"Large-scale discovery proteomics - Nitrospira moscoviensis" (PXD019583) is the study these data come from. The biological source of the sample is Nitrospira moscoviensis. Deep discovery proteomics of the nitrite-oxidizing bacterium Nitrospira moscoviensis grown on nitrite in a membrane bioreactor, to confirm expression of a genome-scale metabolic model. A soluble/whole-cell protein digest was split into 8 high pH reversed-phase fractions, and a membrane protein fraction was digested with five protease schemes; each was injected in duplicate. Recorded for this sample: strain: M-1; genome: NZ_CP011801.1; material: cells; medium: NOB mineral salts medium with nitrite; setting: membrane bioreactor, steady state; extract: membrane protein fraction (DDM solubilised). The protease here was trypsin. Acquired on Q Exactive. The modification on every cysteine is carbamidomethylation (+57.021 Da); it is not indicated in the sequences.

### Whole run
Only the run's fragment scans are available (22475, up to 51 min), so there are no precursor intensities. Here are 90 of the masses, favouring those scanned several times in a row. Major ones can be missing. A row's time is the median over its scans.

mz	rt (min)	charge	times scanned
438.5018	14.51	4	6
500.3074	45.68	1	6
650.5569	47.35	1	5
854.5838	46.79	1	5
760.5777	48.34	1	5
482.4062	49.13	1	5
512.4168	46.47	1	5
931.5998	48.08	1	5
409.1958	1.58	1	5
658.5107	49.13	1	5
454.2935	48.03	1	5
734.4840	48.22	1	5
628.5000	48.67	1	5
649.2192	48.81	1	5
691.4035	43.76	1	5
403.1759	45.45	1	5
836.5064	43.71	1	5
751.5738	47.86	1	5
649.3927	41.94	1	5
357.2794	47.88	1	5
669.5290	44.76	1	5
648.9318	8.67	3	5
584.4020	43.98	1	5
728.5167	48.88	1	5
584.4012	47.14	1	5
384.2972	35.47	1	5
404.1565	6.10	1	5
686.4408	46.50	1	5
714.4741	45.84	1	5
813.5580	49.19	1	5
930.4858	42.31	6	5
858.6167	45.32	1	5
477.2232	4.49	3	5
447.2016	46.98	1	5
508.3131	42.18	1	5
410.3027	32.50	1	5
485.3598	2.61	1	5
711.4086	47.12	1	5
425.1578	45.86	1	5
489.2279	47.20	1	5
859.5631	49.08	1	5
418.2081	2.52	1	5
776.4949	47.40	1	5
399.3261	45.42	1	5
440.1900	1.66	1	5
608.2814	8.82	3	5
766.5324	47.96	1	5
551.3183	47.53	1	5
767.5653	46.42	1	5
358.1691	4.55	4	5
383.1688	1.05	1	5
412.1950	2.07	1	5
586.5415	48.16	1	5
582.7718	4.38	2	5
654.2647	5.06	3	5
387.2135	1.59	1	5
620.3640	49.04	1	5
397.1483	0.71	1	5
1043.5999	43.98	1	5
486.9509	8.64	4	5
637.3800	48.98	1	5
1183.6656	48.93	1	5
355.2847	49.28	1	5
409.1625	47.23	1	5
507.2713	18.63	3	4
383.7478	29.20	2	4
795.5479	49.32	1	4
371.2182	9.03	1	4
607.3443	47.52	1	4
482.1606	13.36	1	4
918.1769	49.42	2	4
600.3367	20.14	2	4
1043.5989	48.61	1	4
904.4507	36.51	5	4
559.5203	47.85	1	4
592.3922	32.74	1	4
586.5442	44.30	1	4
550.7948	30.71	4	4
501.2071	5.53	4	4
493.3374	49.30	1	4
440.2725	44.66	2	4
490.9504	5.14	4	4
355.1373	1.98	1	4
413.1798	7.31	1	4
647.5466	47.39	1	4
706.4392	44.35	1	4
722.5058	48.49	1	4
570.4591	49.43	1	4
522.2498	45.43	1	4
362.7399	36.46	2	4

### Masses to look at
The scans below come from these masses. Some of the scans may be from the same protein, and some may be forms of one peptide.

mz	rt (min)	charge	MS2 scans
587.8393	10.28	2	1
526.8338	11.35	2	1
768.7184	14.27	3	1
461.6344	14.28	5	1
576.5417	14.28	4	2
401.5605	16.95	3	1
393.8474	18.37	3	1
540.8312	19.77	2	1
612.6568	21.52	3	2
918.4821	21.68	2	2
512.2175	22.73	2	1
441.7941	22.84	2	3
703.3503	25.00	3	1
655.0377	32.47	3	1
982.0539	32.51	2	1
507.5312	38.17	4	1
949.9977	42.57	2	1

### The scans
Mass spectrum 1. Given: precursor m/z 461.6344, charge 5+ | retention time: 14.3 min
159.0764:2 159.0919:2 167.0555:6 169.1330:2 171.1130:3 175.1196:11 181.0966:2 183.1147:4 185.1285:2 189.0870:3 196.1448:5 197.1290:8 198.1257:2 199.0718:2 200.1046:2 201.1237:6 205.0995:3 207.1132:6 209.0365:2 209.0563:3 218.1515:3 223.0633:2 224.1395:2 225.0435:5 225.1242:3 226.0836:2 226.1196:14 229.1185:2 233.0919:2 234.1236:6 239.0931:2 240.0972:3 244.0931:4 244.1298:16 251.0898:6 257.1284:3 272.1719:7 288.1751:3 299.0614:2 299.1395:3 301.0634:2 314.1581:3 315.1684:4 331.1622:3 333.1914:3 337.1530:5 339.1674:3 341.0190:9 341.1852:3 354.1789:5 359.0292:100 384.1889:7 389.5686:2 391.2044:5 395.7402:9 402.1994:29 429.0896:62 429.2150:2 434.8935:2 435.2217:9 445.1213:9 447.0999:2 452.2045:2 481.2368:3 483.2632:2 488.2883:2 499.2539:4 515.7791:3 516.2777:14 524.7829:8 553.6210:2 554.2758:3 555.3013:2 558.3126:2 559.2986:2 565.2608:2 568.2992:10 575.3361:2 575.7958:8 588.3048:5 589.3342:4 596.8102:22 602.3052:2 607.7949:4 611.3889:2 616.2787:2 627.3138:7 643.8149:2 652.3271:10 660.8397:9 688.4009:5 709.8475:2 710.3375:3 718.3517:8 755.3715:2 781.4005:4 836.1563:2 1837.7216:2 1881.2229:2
Interpreted peaks:
y1 +R 175.1196
y2 +P 272.1719
y4²⁺ +FR 288.1751
y6²⁺ +SK 395.7402
y8²⁺ +EE 524.7829
y9²⁺ +S 568.2992
y10²⁺ +G 596.8102
y11²⁺ +Q 660.8397
y12²⁺ +D 718.3517
y15³⁺ +QQL 602.3052
b2 +KD 244.1298
b3 +S 331.1622
b4 +A 402.1994
b5 +P 499.2539
b6 +Q 627.3138
b6²⁺ 314.1581
b7 +Q 755.3715
y4-NH3 558.3126
y8-H2O²⁺ 515.7791
y9-H2O²⁺ 559.2986
y11-NH3²⁺ 652.3271
b2-H2O 226.1196
b4-H2O 384.1889
internal PQQ 354.1789
y8-H2O²⁺ iso1 516.2777
Leading candidate: KDSAPQQLDQGSEESKFRPR isolated at M+1
Certainty: 99%

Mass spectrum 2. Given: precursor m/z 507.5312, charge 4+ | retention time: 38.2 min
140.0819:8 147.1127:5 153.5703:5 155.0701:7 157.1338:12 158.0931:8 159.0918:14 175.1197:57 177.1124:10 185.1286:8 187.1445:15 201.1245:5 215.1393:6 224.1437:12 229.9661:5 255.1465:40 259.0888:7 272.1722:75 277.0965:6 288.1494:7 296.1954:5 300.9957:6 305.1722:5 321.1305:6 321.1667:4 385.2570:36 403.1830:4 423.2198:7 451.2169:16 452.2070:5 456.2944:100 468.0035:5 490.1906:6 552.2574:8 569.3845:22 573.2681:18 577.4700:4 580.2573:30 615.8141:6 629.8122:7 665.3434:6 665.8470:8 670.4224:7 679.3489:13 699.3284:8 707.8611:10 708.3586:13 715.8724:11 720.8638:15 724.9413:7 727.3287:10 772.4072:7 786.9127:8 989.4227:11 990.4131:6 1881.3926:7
Interpreted peaks:
y1 +R 175.1197
y2 +P 272.1722
y3 +L 385.2570
y4 +A 456.2944
y5 +L 569.3845
y6 +T 670.4224
b2 +RM 288.1494
b3 +Y 451.2169
b4 +E 580.2573
b5 +F 727.3287
b7 +FD 989.4227
b8²⁺ +R 573.2681
b9²⁺ +L 629.8122
b10²⁺ +V 679.3489
y1-NH3 158.0931
y2-NH3 255.1465
b11-H2O²⁺ 720.8638
a3 423.2198
a5 699.3284
internal LA-CO 157.1338
internal LA 185.1286
internal TL-CO 187.1445
internal VT 201.1245
internal TL 215.1393
Leading candidate: RMYEFFDRLVTLALPR
Certainty: 99%

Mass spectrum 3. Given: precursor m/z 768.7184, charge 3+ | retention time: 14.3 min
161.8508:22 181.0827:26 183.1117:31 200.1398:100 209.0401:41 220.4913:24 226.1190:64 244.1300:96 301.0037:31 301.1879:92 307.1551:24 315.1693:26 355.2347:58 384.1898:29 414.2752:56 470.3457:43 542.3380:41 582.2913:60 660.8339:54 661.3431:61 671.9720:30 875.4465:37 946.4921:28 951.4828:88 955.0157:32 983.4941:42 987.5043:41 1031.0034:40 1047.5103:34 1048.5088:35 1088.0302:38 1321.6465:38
Interpreted peaks:
y11²⁺ 660.8339
y16²⁺ 951.4828
y19²⁺ +DSA 1088.0302
b2 +KD 244.1300
b9 983.4941
b2-H2O 226.1190
b4-H2O 384.1898
internal PQQLD 582.2913
Leading candidate: KDSAPQQLDQGSEESKFRPR isolated at M+1
Certainty: 60%
Close rivals: anything else, 40%

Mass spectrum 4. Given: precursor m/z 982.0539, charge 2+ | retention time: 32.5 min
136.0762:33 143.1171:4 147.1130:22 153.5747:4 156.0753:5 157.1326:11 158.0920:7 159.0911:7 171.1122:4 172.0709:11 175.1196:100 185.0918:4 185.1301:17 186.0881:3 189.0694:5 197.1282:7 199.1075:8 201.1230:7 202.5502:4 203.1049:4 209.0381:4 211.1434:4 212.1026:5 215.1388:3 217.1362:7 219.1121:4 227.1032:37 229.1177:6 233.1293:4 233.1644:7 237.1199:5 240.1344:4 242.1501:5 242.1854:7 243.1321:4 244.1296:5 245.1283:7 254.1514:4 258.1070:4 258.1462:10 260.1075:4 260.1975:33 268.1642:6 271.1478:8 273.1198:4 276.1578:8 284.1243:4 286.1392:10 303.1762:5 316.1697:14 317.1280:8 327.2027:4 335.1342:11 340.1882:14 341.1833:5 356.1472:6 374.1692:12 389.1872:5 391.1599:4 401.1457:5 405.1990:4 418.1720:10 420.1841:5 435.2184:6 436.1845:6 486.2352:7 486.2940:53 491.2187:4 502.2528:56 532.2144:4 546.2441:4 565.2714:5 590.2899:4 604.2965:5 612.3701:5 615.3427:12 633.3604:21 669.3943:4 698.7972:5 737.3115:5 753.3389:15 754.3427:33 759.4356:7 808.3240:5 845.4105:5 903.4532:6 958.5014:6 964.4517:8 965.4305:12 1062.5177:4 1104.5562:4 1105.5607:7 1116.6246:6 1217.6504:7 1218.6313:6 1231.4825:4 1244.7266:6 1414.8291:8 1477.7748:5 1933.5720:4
Interpreted peaks:
y1 +K 147.1130
y2 +I 260.1975
y4 +PE 486.2940
y5 +F 633.3604
y9 1116.6246
y10 +K 1244.7266
y12 +GL 1414.8291
b2 +GN 172.0709
b3 +Y 335.1342
b4 +T 436.1845
b10 1104.5562
b11 +L 1217.6504
y2-H2O 242.1854
y5-H2O 615.3427
b3-H2O 317.1280
b4-H2O 418.1720
b9-H2O 958.5014
internal PEI 340.1882
internal FPE 374.1692
immonium Y 136.0762
Leading candidate: GNYTLGLKEQLIFPEIK
Certainty: 99%

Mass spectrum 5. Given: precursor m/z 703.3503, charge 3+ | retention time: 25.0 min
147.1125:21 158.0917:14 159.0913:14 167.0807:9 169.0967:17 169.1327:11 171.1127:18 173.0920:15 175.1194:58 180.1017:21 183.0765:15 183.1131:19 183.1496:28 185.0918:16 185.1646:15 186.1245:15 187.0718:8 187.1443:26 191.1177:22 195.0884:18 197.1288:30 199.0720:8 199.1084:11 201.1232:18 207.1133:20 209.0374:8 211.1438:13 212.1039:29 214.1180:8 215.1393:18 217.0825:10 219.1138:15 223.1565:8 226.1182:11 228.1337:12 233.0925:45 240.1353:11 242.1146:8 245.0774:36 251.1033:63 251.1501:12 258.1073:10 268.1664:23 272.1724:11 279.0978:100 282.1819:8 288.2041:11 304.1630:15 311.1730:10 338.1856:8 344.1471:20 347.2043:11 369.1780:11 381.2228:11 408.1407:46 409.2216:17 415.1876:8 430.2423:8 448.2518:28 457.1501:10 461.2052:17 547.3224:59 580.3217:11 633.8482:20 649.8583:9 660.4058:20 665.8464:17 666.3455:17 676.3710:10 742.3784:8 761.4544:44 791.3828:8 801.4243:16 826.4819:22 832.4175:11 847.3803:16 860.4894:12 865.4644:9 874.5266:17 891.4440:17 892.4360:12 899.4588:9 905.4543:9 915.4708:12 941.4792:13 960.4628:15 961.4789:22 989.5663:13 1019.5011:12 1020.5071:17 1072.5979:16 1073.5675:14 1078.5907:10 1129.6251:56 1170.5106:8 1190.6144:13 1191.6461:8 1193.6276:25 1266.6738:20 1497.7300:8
Interpreted peaks:
y1 +R 175.1194
y3 +TA 347.2043
y4 +T 448.2518
y5 +V 547.3224
y6 +I 660.4058
y7 +T 761.4544
y9 +DI 989.5663
y11 +GM[Oxidation] 1193.6276
y12²⁺ +H 665.8464
y15²⁺ +ASI 801.4243
y17²⁺ +EV 915.4708
b2 +YD 279.0978
b3 +E 408.1407
y1-NH3 158.0917
y4-H2O 430.2423
y10-CH4SO 1072.5979
y11-CH4SO 1129.6251
y12-CH4SO²⁺ 633.8482
b11-CH4SO 1170.5106
b14-CH4SO 1497.7300
a2 251.1033
internal SIH 338.1856
internal DEV 344.1471
internal ASIH 409.2216
internal HGM[Oxidation]D 457.1501
y12²⁺ iso1 666.3455
Leading candidate: YDEVASIHGM[Oxidation]DITIVTTAR
Certainty: 99%

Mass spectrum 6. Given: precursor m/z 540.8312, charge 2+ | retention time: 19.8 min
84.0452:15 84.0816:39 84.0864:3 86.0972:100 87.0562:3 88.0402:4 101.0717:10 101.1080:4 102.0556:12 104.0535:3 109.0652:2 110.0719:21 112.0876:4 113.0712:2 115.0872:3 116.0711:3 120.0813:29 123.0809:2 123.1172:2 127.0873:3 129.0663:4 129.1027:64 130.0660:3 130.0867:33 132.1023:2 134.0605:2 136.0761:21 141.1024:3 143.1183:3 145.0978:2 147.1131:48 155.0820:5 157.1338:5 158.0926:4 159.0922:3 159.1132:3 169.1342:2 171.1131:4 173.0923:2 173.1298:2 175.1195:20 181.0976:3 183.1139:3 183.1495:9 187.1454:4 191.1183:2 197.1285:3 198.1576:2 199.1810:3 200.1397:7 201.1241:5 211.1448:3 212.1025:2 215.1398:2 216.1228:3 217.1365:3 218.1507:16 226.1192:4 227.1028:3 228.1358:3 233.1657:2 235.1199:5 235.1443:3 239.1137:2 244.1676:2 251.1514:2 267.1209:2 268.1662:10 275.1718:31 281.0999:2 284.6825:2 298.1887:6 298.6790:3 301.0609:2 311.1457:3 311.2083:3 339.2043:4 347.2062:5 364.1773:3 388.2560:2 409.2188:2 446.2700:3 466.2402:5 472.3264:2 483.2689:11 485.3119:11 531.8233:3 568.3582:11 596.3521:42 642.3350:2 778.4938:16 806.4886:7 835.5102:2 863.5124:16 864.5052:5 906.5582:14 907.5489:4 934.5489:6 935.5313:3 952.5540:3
Interpreted peaks:
y1 +K 147.1131
y2 +A 218.1507
y3 +G 275.1718
y4 +I 388.2560
y5 +P 485.3119
b2 +[Formyl]-LR 298.1887
b4 +QG 483.2689
b5 +L 596.3521
b5²⁺ 298.6790
b6²⁺ +P 347.2062
b7 +I 806.4886
b8 +G 863.5124
b9 +A 934.5489
y1-H2O 129.1027
y1-NH3 130.0867
y2-H2O 200.1397
y2-NH3 201.1241
b3-NH3 409.2188
b4-NH3 466.2402
a5 568.3582
a7 778.4938
a9 906.5582
precursor-H2O²⁺ 531.8233
internal GA 129.0663
internal GL-CO 143.1183
internal GL 171.1131
internal LP-CO 183.1495
internal LP 211.1448
internal GLP 268.1662
internal PIGA 339.2043
immonium Q-NH3 84.0452
immonium K-NH3 84.0816
immonium L/I 86.0972
immonium Q 101.0717
immonium K 101.1080
immonium R-NH3 112.0876
Leading candidate: [Formyl]-LRQGLPIGAK
Certainty: 85%
Close rivals: anything else, 15%

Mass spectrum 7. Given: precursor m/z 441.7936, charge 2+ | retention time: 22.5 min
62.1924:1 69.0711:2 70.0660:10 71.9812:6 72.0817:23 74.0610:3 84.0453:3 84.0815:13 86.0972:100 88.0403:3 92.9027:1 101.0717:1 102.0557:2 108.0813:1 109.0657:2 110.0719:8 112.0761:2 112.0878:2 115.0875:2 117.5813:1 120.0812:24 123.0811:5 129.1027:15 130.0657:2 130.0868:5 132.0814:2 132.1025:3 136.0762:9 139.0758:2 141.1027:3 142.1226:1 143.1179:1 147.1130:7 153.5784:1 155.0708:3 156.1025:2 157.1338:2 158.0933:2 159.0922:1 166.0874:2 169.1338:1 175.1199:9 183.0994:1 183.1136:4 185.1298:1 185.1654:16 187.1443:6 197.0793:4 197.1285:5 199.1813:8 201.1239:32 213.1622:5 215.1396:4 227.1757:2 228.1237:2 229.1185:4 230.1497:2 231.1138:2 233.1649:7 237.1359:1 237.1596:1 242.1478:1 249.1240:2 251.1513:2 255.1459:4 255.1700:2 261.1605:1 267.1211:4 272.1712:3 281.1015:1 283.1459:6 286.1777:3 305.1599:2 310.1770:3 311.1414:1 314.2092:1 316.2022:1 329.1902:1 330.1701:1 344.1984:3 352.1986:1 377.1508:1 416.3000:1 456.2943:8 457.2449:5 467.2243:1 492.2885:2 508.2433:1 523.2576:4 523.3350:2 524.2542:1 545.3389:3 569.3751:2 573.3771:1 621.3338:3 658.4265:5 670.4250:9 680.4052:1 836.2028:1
Against scan 2, the neutral mass is about 1144.52 Da lighter. Recurring here: that scan's y1, y2, y4, y5 and y6.
Interpreted peaks:
y1 +R 175.1199
y2 +P 272.1712
y4 +AL 456.2943
y5 +L 569.3751
y6 +T 670.4250
b2 +LV 213.1622
b3 +T 314.2092
y1-NH3 158.0933
y2-NH3 255.1459
a2 185.1654
internal TLA 286.1777
immonium P 70.0660
immonium V 72.0817
immonium T 74.0610
immonium L/I 86.0972
immonium R-NH3 112.0878
Leading candidate: LVTLALPR
Certainty: 95%

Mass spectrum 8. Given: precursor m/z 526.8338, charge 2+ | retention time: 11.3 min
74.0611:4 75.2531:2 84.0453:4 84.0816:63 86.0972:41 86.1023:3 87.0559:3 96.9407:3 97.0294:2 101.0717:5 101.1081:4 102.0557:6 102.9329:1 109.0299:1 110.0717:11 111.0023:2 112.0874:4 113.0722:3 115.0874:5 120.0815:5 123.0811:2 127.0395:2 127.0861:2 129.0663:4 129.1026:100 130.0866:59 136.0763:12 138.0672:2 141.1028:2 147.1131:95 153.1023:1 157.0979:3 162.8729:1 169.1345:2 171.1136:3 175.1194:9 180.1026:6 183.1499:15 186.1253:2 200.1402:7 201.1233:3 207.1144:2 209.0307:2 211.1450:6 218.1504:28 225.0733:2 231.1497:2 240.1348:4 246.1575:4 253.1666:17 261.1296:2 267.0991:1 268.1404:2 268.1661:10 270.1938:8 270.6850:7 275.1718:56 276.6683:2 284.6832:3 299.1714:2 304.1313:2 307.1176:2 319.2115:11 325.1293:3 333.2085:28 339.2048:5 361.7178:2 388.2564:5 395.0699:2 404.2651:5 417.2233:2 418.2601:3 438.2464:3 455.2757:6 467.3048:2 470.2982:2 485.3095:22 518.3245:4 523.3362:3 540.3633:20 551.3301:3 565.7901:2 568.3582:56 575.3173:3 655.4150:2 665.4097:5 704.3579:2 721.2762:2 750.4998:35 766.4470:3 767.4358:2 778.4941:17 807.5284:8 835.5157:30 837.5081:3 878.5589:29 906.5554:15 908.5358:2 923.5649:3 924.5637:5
Relative to scan 6, this peptide measures about 27.99 Da lighter. Shared peaks include scan 6's y1, y2, y3, y4 and y5. Moved by the same mass, divided by the ion's charge: that scan's b2 to 270.1938, b4 to 455.2757, b5 to 568.3582, b5²⁺ to 284.6832, b6²⁺ to 333.2085.
Interpreted peaks:
y1 +K 147.1131
y2 +A 218.1504
y3 +G 275.1718
y4 +I 388.2564
y5 +P 485.3095
y7 +GL 655.4150
b2 +LR 270.1938
b4 +QG 455.2757
b5 +L 568.3582
b5²⁺ 284.6832
b6 +P 665.4097
b6²⁺ 333.2085
b7 +I 778.4941
b8 +G 835.5157
b8²⁺ 418.2601
b9 +A 906.5554
y1-H2O 129.1026
y1-NH3 130.0866
y2-H2O 200.1402
y2-NH3 201.1233
y8-NH3 766.4470
b2-NH3 253.1666
b4-NH3 438.2464
b5-NH3 551.3301
a5 540.3633
a7 750.4998
a9 878.5589
precursor-NH3²⁺ 518.3245
internal GA 129.0663
internal GL 171.1136
internal LP-CO 183.1499
internal LP 211.1450
internal GLP 268.1661
internal QGL 299.1714
internal PIGA 339.2048
immonium Q-NH3 84.0453
immonium K-NH3 84.0816
immonium L/I 86.0972
immonium Q 101.0717
immonium K 101.1081
immonium R-NH3 112.0874
Leading candidate: LRQGLPIGAK
Certainty: 99%

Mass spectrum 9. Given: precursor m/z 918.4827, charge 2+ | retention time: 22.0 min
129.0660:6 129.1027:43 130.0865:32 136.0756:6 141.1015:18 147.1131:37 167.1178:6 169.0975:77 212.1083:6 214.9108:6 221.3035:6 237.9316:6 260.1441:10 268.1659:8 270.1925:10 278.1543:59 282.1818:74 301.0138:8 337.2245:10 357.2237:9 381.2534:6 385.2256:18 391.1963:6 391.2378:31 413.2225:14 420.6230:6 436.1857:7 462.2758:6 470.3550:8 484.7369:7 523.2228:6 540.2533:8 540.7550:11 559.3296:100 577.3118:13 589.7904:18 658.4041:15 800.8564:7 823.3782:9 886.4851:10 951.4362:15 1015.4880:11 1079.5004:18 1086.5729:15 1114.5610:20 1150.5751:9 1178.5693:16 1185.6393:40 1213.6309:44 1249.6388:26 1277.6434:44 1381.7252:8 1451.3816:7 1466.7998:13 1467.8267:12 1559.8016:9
Interpreted peaks:
y1 +K 147.1131
y2 +M 278.1543
y3 +L 391.2378
y4 +A 462.2758
y5 +P 559.3296
y6 +V 658.4041
b2 +LR 270.1925
b3 +D 385.2256
b6 +M[Oxidation]YQ 823.3782
b7 +Q 951.4362
b8 +Q 1079.5004
b8²⁺ 540.2533
b9 +V 1178.5693
b9²⁺ 589.7904
b10 +V 1277.6434
y1-H2O 129.1027
y1-NH3 130.0865
y2-H2O 260.1441
b9-CH4SO 1114.5610
b10-CH4SO 1213.6309
b12-CH4SO 1381.7252
a3 357.2237
a9 1150.5751
a10 1249.6388
precursor-CH4SO²⁺ 886.4851
internal PA-CO 141.1015
internal PA 169.0975
internal VPA 268.1659
internal PAL 282.1818
internal VPAL 381.2534
internal PALM 413.2225
immonium Y 136.0756
Leading candidate: LRDM[Oxidation]YQQQVVPALMK
Certainty: 99%

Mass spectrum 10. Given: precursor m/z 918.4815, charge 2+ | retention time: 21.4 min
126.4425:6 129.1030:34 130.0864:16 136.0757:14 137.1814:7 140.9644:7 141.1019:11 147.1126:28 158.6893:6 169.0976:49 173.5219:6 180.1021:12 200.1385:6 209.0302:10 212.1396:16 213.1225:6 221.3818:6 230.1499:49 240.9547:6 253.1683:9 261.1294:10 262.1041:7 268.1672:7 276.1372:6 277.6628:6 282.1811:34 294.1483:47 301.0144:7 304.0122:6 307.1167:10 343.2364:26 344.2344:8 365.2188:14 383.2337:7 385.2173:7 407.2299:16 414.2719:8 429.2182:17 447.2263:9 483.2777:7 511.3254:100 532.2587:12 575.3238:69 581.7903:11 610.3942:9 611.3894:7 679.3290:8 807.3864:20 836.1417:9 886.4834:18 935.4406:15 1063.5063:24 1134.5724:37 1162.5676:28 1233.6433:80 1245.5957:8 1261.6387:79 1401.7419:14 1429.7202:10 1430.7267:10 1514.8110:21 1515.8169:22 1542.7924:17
Interpreted peaks:
y1 +K 147.1126
y2 +M[Oxidation] 294.1483
y3 +L 407.2299
y5 +PA 575.3238
b3 +LRD 385.2173
b5 +MY 679.3290
b6 +Q 807.3864
b7 +Q 935.4406
b8 +Q 1063.5063
b8²⁺ 532.2587
b9 +V 1162.5676
b9²⁺ 581.7903
b10 +V 1261.6387
b12 +PA 1429.7202
b13 +L 1542.7924
y1-H2O 129.1030
y1-NH3 130.0864
y2-CH4SO 230.1499
y2-H2O 276.1372
y3-CH4SO 343.2364
y4-CH4SO 414.2719
y5-CH4SO 511.3254
y6-CH4SO 610.3942
b2-NH3 253.1683
a9 1134.5724
a10 1233.6433
a13 1514.8110
precursor-CH4SO²⁺ 886.4834
internal VPA 268.1672
internal PAL 282.1811
internal PALM[Oxidation] 429.2182
immonium Y 136.0757
b12 iso1 1430.7267
a13 iso1 1515.8169
Leading candidate: LRDMYQQQVVPALM[Oxidation]K
Certainty: 99%

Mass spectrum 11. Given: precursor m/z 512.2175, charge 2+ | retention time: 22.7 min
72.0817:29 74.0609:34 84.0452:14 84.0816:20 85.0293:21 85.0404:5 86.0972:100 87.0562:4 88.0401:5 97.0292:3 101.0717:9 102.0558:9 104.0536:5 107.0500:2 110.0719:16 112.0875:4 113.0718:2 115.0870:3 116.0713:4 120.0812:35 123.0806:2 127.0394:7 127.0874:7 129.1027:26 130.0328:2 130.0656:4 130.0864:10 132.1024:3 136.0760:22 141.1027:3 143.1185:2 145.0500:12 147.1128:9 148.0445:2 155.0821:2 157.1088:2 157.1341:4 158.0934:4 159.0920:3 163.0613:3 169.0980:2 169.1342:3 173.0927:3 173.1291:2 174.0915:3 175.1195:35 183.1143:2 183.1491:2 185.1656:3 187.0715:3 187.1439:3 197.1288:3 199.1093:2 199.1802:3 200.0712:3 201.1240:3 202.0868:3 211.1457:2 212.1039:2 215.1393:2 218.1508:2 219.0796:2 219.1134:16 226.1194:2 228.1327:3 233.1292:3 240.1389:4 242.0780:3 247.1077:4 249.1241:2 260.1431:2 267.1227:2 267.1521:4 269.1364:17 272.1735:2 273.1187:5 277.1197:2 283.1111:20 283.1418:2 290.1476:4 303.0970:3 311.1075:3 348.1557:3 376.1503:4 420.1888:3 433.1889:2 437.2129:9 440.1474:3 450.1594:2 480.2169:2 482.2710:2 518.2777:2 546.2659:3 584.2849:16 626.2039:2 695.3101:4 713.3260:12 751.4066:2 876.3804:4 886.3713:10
Interpreted peaks:
y1 +R 175.1195
y2 +D 290.1476
y3 +F 437.2129
y4 +F 584.2849
y5 +E 713.3260
y6 +Y 876.3804
b2 +M[Oxidation]Y 311.1075
b3 +E 440.1474
y1-H2O 157.1088
y1-NH3 158.0934
y2-NH3 273.1187
y3-NH3 420.1888
y5-H2O 695.3101
y5-H2O²⁺ 348.1557
b2-CH4SO 247.1077
b3-CH4SO 376.1503
a2 283.1111
precursor-CH4SO²⁺ 480.2169
immonium E-H2O 84.0452
immonium D 88.0401
immonium E 102.0558
immonium M 104.0536
immonium R-NH3 112.0875
immonium F 120.0812
immonium Y 136.0760
Leading candidate: M[Oxidation]YEFFDR
Certainty: 99%

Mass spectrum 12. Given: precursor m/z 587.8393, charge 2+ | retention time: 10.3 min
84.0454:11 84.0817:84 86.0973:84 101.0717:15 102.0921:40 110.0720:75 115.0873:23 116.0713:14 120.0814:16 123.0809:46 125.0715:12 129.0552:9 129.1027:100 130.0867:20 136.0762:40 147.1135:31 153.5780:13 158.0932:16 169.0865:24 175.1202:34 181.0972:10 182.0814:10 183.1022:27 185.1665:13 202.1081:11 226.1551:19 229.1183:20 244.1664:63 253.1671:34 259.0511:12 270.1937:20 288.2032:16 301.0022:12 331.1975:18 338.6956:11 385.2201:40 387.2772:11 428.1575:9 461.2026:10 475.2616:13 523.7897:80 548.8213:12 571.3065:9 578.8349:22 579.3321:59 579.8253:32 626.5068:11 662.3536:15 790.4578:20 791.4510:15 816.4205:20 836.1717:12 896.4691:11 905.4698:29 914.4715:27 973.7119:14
Interpreted peaks:
y1 +K 147.1135
y2 +P 244.1664
y3 +S 331.1975
y7 790.4578
b2 +IR 270.1937
b3 +D 385.2201
y1-H2O 129.1027
y1-NH3 130.0867
y2-H2O 226.1551
b2-NH3 253.1671
precursor-H2O²⁺ 578.8349
precursor-NH3²⁺ 579.3321
immonium K-NH3 84.0817
immonium L/I 86.0973
immonium F 120.0814
Leading candidate: IRDFRGVSPK
Certainty: 99%

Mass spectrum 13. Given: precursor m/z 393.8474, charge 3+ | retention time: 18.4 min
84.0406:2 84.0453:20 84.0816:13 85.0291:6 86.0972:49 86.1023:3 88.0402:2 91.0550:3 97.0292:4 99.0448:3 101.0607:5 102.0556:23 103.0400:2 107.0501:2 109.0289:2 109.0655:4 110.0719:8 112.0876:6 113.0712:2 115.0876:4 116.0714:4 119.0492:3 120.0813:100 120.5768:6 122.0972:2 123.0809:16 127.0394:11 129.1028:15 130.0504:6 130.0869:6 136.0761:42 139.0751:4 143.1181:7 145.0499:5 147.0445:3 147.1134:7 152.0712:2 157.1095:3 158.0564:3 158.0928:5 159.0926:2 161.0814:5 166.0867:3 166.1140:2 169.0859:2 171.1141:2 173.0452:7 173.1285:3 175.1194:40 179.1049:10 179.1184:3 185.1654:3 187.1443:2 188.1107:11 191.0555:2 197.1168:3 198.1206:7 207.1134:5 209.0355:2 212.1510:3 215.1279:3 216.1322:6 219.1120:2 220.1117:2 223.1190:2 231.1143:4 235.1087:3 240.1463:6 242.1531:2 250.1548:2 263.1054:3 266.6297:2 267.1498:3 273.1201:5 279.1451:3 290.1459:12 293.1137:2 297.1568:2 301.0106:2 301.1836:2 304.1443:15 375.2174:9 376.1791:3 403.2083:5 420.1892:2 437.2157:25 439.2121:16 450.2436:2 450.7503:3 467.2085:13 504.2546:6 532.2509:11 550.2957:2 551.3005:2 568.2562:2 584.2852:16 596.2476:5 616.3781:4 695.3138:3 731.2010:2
Compared with scan 11, this peptide measures about 156.10 Da heavier. Shared peaks include that scan's y1, y2, y3 and y4. Shifted by that mass: scan 11's b2 to 467.2085 (b3 here), b3 to 596.2476 (b4 here).
Interpreted peaks:
y1 +R 175.1194
y2 +D 290.1459
y3 +F 437.2157
y3²⁺ 219.1120
y4 +F 584.2852
b2 +RM[Oxidation] 304.1443
b3 +Y 467.2085
b4 +E 596.2476
y1-H2O 157.1095
y1-NH3 158.0928
y2-NH3 273.1201
y3-NH3 420.1892
y5-H2O 695.3138
b2-CH4SO 240.1463
b3-CH4SO 403.2083
b4-CH4SO 532.2509
a3 439.2121
a4 568.2562
internal FD-CO 235.1087
internal FD 263.1054
internal YE 293.1137
immonium E-H2O 84.0453
immonium D 88.0402
immonium E 102.0556
immonium R-NH3 112.0876
immonium F 120.0813
immonium Y 136.0761
Leading candidate: RM[Oxidation]YEFFDR
Certainty: 99%

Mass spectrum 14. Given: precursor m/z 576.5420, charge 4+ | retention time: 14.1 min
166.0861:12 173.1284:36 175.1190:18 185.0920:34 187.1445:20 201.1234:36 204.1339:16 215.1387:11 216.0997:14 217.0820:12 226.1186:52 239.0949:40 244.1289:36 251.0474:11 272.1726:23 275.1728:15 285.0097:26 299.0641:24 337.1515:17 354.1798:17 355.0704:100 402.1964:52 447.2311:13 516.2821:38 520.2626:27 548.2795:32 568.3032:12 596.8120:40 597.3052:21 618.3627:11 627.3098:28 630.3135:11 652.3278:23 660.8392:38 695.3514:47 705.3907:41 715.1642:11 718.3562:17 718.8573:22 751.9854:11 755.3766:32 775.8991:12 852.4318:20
Interpreted peaks:
y1 +R 175.1190
y2 +P 272.1726
y9²⁺ 568.3032
y10²⁺ +G 596.8120
y11²⁺ +Q 660.8392
y12²⁺ +D 718.3562
b2 +KD 244.1289
b3²⁺ +S 166.0861
b4 +A 402.1964
b6 +PQ 627.3098
b7 +Q 755.3766
y11-NH3²⁺ 652.3278
b2-H2O 226.1186
internal PQQ 354.1798
y12²⁺ iso1 718.8573
Leading candidate: KDSAPQQLDQGSEESKFRPR
Certainty: 99%

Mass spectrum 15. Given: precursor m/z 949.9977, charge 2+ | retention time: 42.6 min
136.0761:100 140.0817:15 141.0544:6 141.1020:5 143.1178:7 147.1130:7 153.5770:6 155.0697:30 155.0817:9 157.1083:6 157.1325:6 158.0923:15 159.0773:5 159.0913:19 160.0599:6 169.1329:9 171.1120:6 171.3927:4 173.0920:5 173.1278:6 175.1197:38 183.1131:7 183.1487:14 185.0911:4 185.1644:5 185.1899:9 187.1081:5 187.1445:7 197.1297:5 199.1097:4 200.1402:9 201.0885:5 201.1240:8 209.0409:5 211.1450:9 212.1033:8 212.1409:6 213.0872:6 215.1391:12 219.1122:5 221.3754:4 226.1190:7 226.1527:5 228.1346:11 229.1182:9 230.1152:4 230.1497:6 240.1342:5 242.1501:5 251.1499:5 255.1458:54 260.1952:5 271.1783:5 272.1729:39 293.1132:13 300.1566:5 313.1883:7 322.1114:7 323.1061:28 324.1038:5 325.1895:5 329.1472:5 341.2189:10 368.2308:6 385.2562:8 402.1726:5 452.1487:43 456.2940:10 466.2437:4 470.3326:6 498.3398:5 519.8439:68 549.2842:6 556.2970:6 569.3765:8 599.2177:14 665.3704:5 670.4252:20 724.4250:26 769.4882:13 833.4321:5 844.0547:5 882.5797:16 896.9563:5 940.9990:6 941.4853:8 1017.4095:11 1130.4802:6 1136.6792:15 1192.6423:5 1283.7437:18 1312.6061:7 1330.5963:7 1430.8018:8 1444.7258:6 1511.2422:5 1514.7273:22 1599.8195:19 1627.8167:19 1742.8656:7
Relative to scan 2, this peptide measures about 128.11 Da lighter. Shared peaks include scan 2's y1, y2, y3, y4, y5 and y6. Shifted by that mass: that scan's b3 to 323.1061 (b2 here), b4 to 452.1487 (b3 here), b5 to 599.2177 (b4 here).
Interpreted peaks:
y1 +R 175.1197
y2 +P 272.1729
y3 +L 385.2562
y4 +A 456.2940
y5 +L 569.3765
y6 +T 670.4252
y7 +V 769.4882
y8 +L 882.5797
y9²⁺ +R 519.8439
y12²⁺ +FFD 724.4250
b2 +[Formyl]-MY 323.1061
b3 +E 452.1487
b4 +F 599.2177
b7 +FDR 1017.4095
b12 1514.7273
b13 +L 1627.8167
y1-H2O 157.1083
y1-NH3 158.0923
y2-NH3 255.1458
y3-NH3 368.2308
y10-NH3 1136.6792
y11-NH3 1283.7437
y12-NH3 1430.8018
b10-H2O 1312.6061
a13 1599.8195
precursor-H2O²⁺ 940.9990
precursor-NH3²⁺ 941.4853
internal VT-CO 173.1278
internal VT-H2O 183.1131
internal LP-CO 183.1487
internal TL-CO 187.1445
internal TL-H2O 197.1297
internal VT 201.1240
internal LP 211.1450
internal TL 215.1391
internal YE 293.1132
immonium Y 136.0761
Leading candidate: [Formyl]-MYEFFDRLVTLALPR
Certainty: 90%

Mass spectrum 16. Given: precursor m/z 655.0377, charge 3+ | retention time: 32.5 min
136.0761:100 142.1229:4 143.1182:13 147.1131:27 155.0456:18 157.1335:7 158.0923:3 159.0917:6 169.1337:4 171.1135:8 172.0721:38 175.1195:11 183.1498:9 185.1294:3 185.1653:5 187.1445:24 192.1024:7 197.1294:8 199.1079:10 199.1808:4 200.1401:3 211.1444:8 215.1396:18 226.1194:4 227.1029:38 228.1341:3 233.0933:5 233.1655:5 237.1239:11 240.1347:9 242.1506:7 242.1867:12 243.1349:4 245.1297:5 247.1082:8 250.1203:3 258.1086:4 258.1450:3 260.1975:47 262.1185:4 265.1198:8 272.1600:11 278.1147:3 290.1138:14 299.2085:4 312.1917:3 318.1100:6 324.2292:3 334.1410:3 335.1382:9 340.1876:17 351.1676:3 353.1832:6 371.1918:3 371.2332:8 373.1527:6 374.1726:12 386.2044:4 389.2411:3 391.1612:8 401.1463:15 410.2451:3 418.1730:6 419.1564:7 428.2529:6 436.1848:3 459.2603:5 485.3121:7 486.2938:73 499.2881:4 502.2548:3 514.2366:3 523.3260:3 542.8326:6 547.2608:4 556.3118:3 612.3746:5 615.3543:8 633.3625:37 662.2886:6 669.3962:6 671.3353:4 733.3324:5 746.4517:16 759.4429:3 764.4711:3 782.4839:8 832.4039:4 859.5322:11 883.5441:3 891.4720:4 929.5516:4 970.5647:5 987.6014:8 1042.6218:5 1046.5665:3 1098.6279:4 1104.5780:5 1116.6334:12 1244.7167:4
The same neutral mass as scan 4, at another charge and at about the same time. Shared peaks include that scan's b4, b10, y1, y2, y4, y5, y9 and y10.
Interpreted peaks:
y1 +K 147.1131
y2 +I 260.1975
y3 +E 389.2411
y4 +P 486.2938
y5 +F 633.3625
y6 +I 746.4517
y7 +L 859.5322
y8 +Q 987.6014
y9 +E 1116.6334
y10 +K 1244.7167
y13²⁺ +LGL 764.4711
b2 +GN 172.0721
b3 +Y 335.1382
b4 +T 436.1848
b10 1104.5780
y2-H2O 242.1867
y3-H2O 371.2332
y5-H2O 615.3543
y8-NH3 970.5647
y9-H2O 1098.6279
b2-NH3 155.0456
b3-NH3 318.1100
b4-H2O 418.1730
b4-NH3 419.1564
internal LG-CO 143.1182
internal LG 171.1135
internal TL-CO 187.1445
internal TL-H2O 197.1294
internal PE-CO 199.1079
internal TL 215.1396
internal PE 227.1029
internal YT-CO 237.1239
internal KE-H2O 240.1347
internal QL 242.1506
internal EI 243.1349
internal FP 245.1297
internal YT-H2O 247.1082
internal NY-CO 250.1203
internal EQ 258.1086
internal KE 258.1450
internal YT 265.1198
internal TLG 272.1600
internal NY 278.1147
internal GLK 299.2085
internal PEI 340.1876
internal EQL-H2O 353.1832
internal EQL 371.1918
internal FPE 374.1726
internal KEQ 386.2044
internal GLKE 428.2529
internal LKEQ 499.2881
immonium Y 136.0761
Leading candidate: GNYTLGLKEQLIFPEIK
Certainty: 99%

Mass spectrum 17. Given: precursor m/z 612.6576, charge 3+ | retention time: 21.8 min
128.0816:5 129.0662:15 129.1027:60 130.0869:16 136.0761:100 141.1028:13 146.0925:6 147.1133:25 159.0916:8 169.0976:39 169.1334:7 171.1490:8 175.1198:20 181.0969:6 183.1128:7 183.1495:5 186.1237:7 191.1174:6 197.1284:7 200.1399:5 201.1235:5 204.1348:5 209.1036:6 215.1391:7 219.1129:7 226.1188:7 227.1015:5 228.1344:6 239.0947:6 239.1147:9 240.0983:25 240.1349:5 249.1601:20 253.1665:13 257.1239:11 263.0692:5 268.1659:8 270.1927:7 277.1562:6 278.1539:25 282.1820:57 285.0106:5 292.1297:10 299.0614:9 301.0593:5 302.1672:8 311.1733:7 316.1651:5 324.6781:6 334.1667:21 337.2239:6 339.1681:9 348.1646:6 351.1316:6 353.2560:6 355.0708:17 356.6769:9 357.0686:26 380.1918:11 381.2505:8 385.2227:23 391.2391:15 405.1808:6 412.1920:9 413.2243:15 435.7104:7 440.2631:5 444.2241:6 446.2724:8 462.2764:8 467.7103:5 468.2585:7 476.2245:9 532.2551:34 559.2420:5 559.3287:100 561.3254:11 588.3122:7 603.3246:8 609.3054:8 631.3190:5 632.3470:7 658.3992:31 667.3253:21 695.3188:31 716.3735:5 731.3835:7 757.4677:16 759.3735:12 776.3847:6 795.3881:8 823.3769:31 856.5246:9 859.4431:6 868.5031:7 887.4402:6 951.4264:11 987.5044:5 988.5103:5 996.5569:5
The same neutral mass as scan 9, at another charge and at about the same time. Shared peaks include scan 9's b6, b7, y1, y2, y3, y4, y5 and y6.
Interpreted peaks:
y1 +K 147.1133
y2 +M 278.1539
y3 +L 391.2391
y4 +A 462.2764
y5 +P 559.3287
y6 +V 658.3992
y7 +V 757.4677
b2 +LR 270.1927
b3 +D 385.2227
b4 +M[Oxidation] 532.2551
b5 +Y 695.3188
b5²⁺ 348.1646
b6 +Q 823.3769
b6²⁺ 412.1920
b7 +Q 951.4264
b7²⁺ 476.2245
y1-H2O 129.1027
y1-NH3 130.0869
y8-NH3 868.5031
y9-NH3 996.5569
b2-NH3 253.1665
b4-CH4SO 468.2585
b5-CH4SO 631.3190
b7-CH4SO 887.4402
b7-NH3²⁺ 467.7103
a5 667.3253
a6 795.3881
internal PA-CO 141.1028
internal PA 169.0976
internal VP-CO 169.1334
internal VP 197.1284
internal QV-CO 200.1399
internal QV 228.1344
internal QQ 257.1239
internal DM[Oxidation] 263.0692
internal VPA 268.1659
internal PAL 282.1820
internal YQ 292.1297
internal VPAL 381.2505
internal PALM 413.2243
immonium Y 136.0761
Leading candidate: LRDM[Oxidation]YQQQVVPALMK
Certainty: 99%

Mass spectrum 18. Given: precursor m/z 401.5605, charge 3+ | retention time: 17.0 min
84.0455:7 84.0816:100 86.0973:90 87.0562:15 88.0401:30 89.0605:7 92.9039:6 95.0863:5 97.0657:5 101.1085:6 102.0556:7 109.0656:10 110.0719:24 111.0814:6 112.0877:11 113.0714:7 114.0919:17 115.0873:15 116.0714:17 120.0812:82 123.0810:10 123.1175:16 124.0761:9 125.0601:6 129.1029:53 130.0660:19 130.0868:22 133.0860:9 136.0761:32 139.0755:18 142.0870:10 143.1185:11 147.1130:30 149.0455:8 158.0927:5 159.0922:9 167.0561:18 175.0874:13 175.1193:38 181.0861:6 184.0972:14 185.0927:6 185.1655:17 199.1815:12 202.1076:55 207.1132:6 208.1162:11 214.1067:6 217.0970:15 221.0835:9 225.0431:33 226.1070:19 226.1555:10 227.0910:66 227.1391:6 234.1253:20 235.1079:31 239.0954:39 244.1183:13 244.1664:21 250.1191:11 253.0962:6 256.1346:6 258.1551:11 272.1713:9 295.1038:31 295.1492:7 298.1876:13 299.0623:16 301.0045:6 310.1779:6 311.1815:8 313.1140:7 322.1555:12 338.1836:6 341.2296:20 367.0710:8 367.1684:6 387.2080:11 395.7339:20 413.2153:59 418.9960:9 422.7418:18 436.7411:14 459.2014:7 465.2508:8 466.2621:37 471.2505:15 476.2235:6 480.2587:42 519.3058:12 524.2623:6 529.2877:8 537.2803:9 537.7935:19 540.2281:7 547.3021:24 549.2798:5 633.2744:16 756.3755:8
Against scan 12, the neutral mass is about 28.00 Da heavier. Shared peaks include scan 12's y1 and y2. Shifted by that mass: that scan's b2 to 298.1876, b3 to 413.2153.
Interpreted peaks:
y1 +K 147.1130
y2 +P 244.1664
y7²⁺ 395.7339
b1 +[Formyl]-I 142.0870
b2 +R 298.1876
b3 +D 413.2153
b3²⁺ 207.1132
b6²⁺ +FRG 387.2080
b7²⁺ +V 436.7411
b8²⁺ +S 480.2587
y1-H2O 129.1029
y1-NH3 130.0868
y2-H2O 226.1555
y2-NH3 227.1391
b6-NH3 756.3755
b8-H2O²⁺ 471.2505
a1 114.0919
internal DFRG 476.2235
immonium K-NH3 84.0816
immonium L/I 86.0973
immonium D 88.0401
immonium K 101.1085
immonium R-NH3 112.0877
immonium F 120.0812
Leading candidate: [Formyl]-IRDFRGVSPK
Certainty: 85%
Close rivals: anything else, 15%

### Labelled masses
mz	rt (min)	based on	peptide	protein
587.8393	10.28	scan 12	IRDFRGVSPK	rplE
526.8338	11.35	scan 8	LRQGLPIGAK	rplE
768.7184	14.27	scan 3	KDSAPQQLDQGSEESKFRPR isolated at M+1 (uncertain)	rplE, if the peptide is right
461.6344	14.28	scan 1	KDSAPQQLDQGSEESKFRPR isolated at M+1	rplE
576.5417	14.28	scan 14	KDSAPQQLDQGSEESKFRPR	rplE
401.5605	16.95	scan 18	[Formyl]-IRDFRGVSPK	rplE
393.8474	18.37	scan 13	RM[Oxidation]YEFFDR	rplE
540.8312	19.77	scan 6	[Formyl]-LRQGLPIGAK	rplE
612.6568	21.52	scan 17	LRDM[Oxidation]YQQQVVPALMK	rplE
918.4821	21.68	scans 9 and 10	LRDMYQQQVVPALM[Oxidation]K	rplE
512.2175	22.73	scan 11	M[Oxidation]YEFFDR	rplE
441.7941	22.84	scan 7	LVTLALPR	rplE
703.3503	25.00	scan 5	YDEVASIHGM[Oxidation]DITIVTTAR	rplE
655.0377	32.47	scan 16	GNYTLGLKEQLIFPEIK	rplE
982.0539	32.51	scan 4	GNYTLGLKEQLIFPEIK	rplE
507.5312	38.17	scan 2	RMYEFFDRLVTLALPR	rplE
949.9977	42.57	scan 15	[Formyl]-MYEFFDRLVTLALPR	rplE

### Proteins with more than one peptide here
- Scans 1, 2, 4, 5, 6, 7, 8, 9, 10, 11, 12, 13, 14, 15, 16, 17 and 18: 11 peptides of Large ribosomal subunit protein uL5 (rplE, A0A0K2G9J7). These scans cover residues 20-54, 115-124, 131-156 and 162-197 of its 215 residues. Scan 3 may belong here too.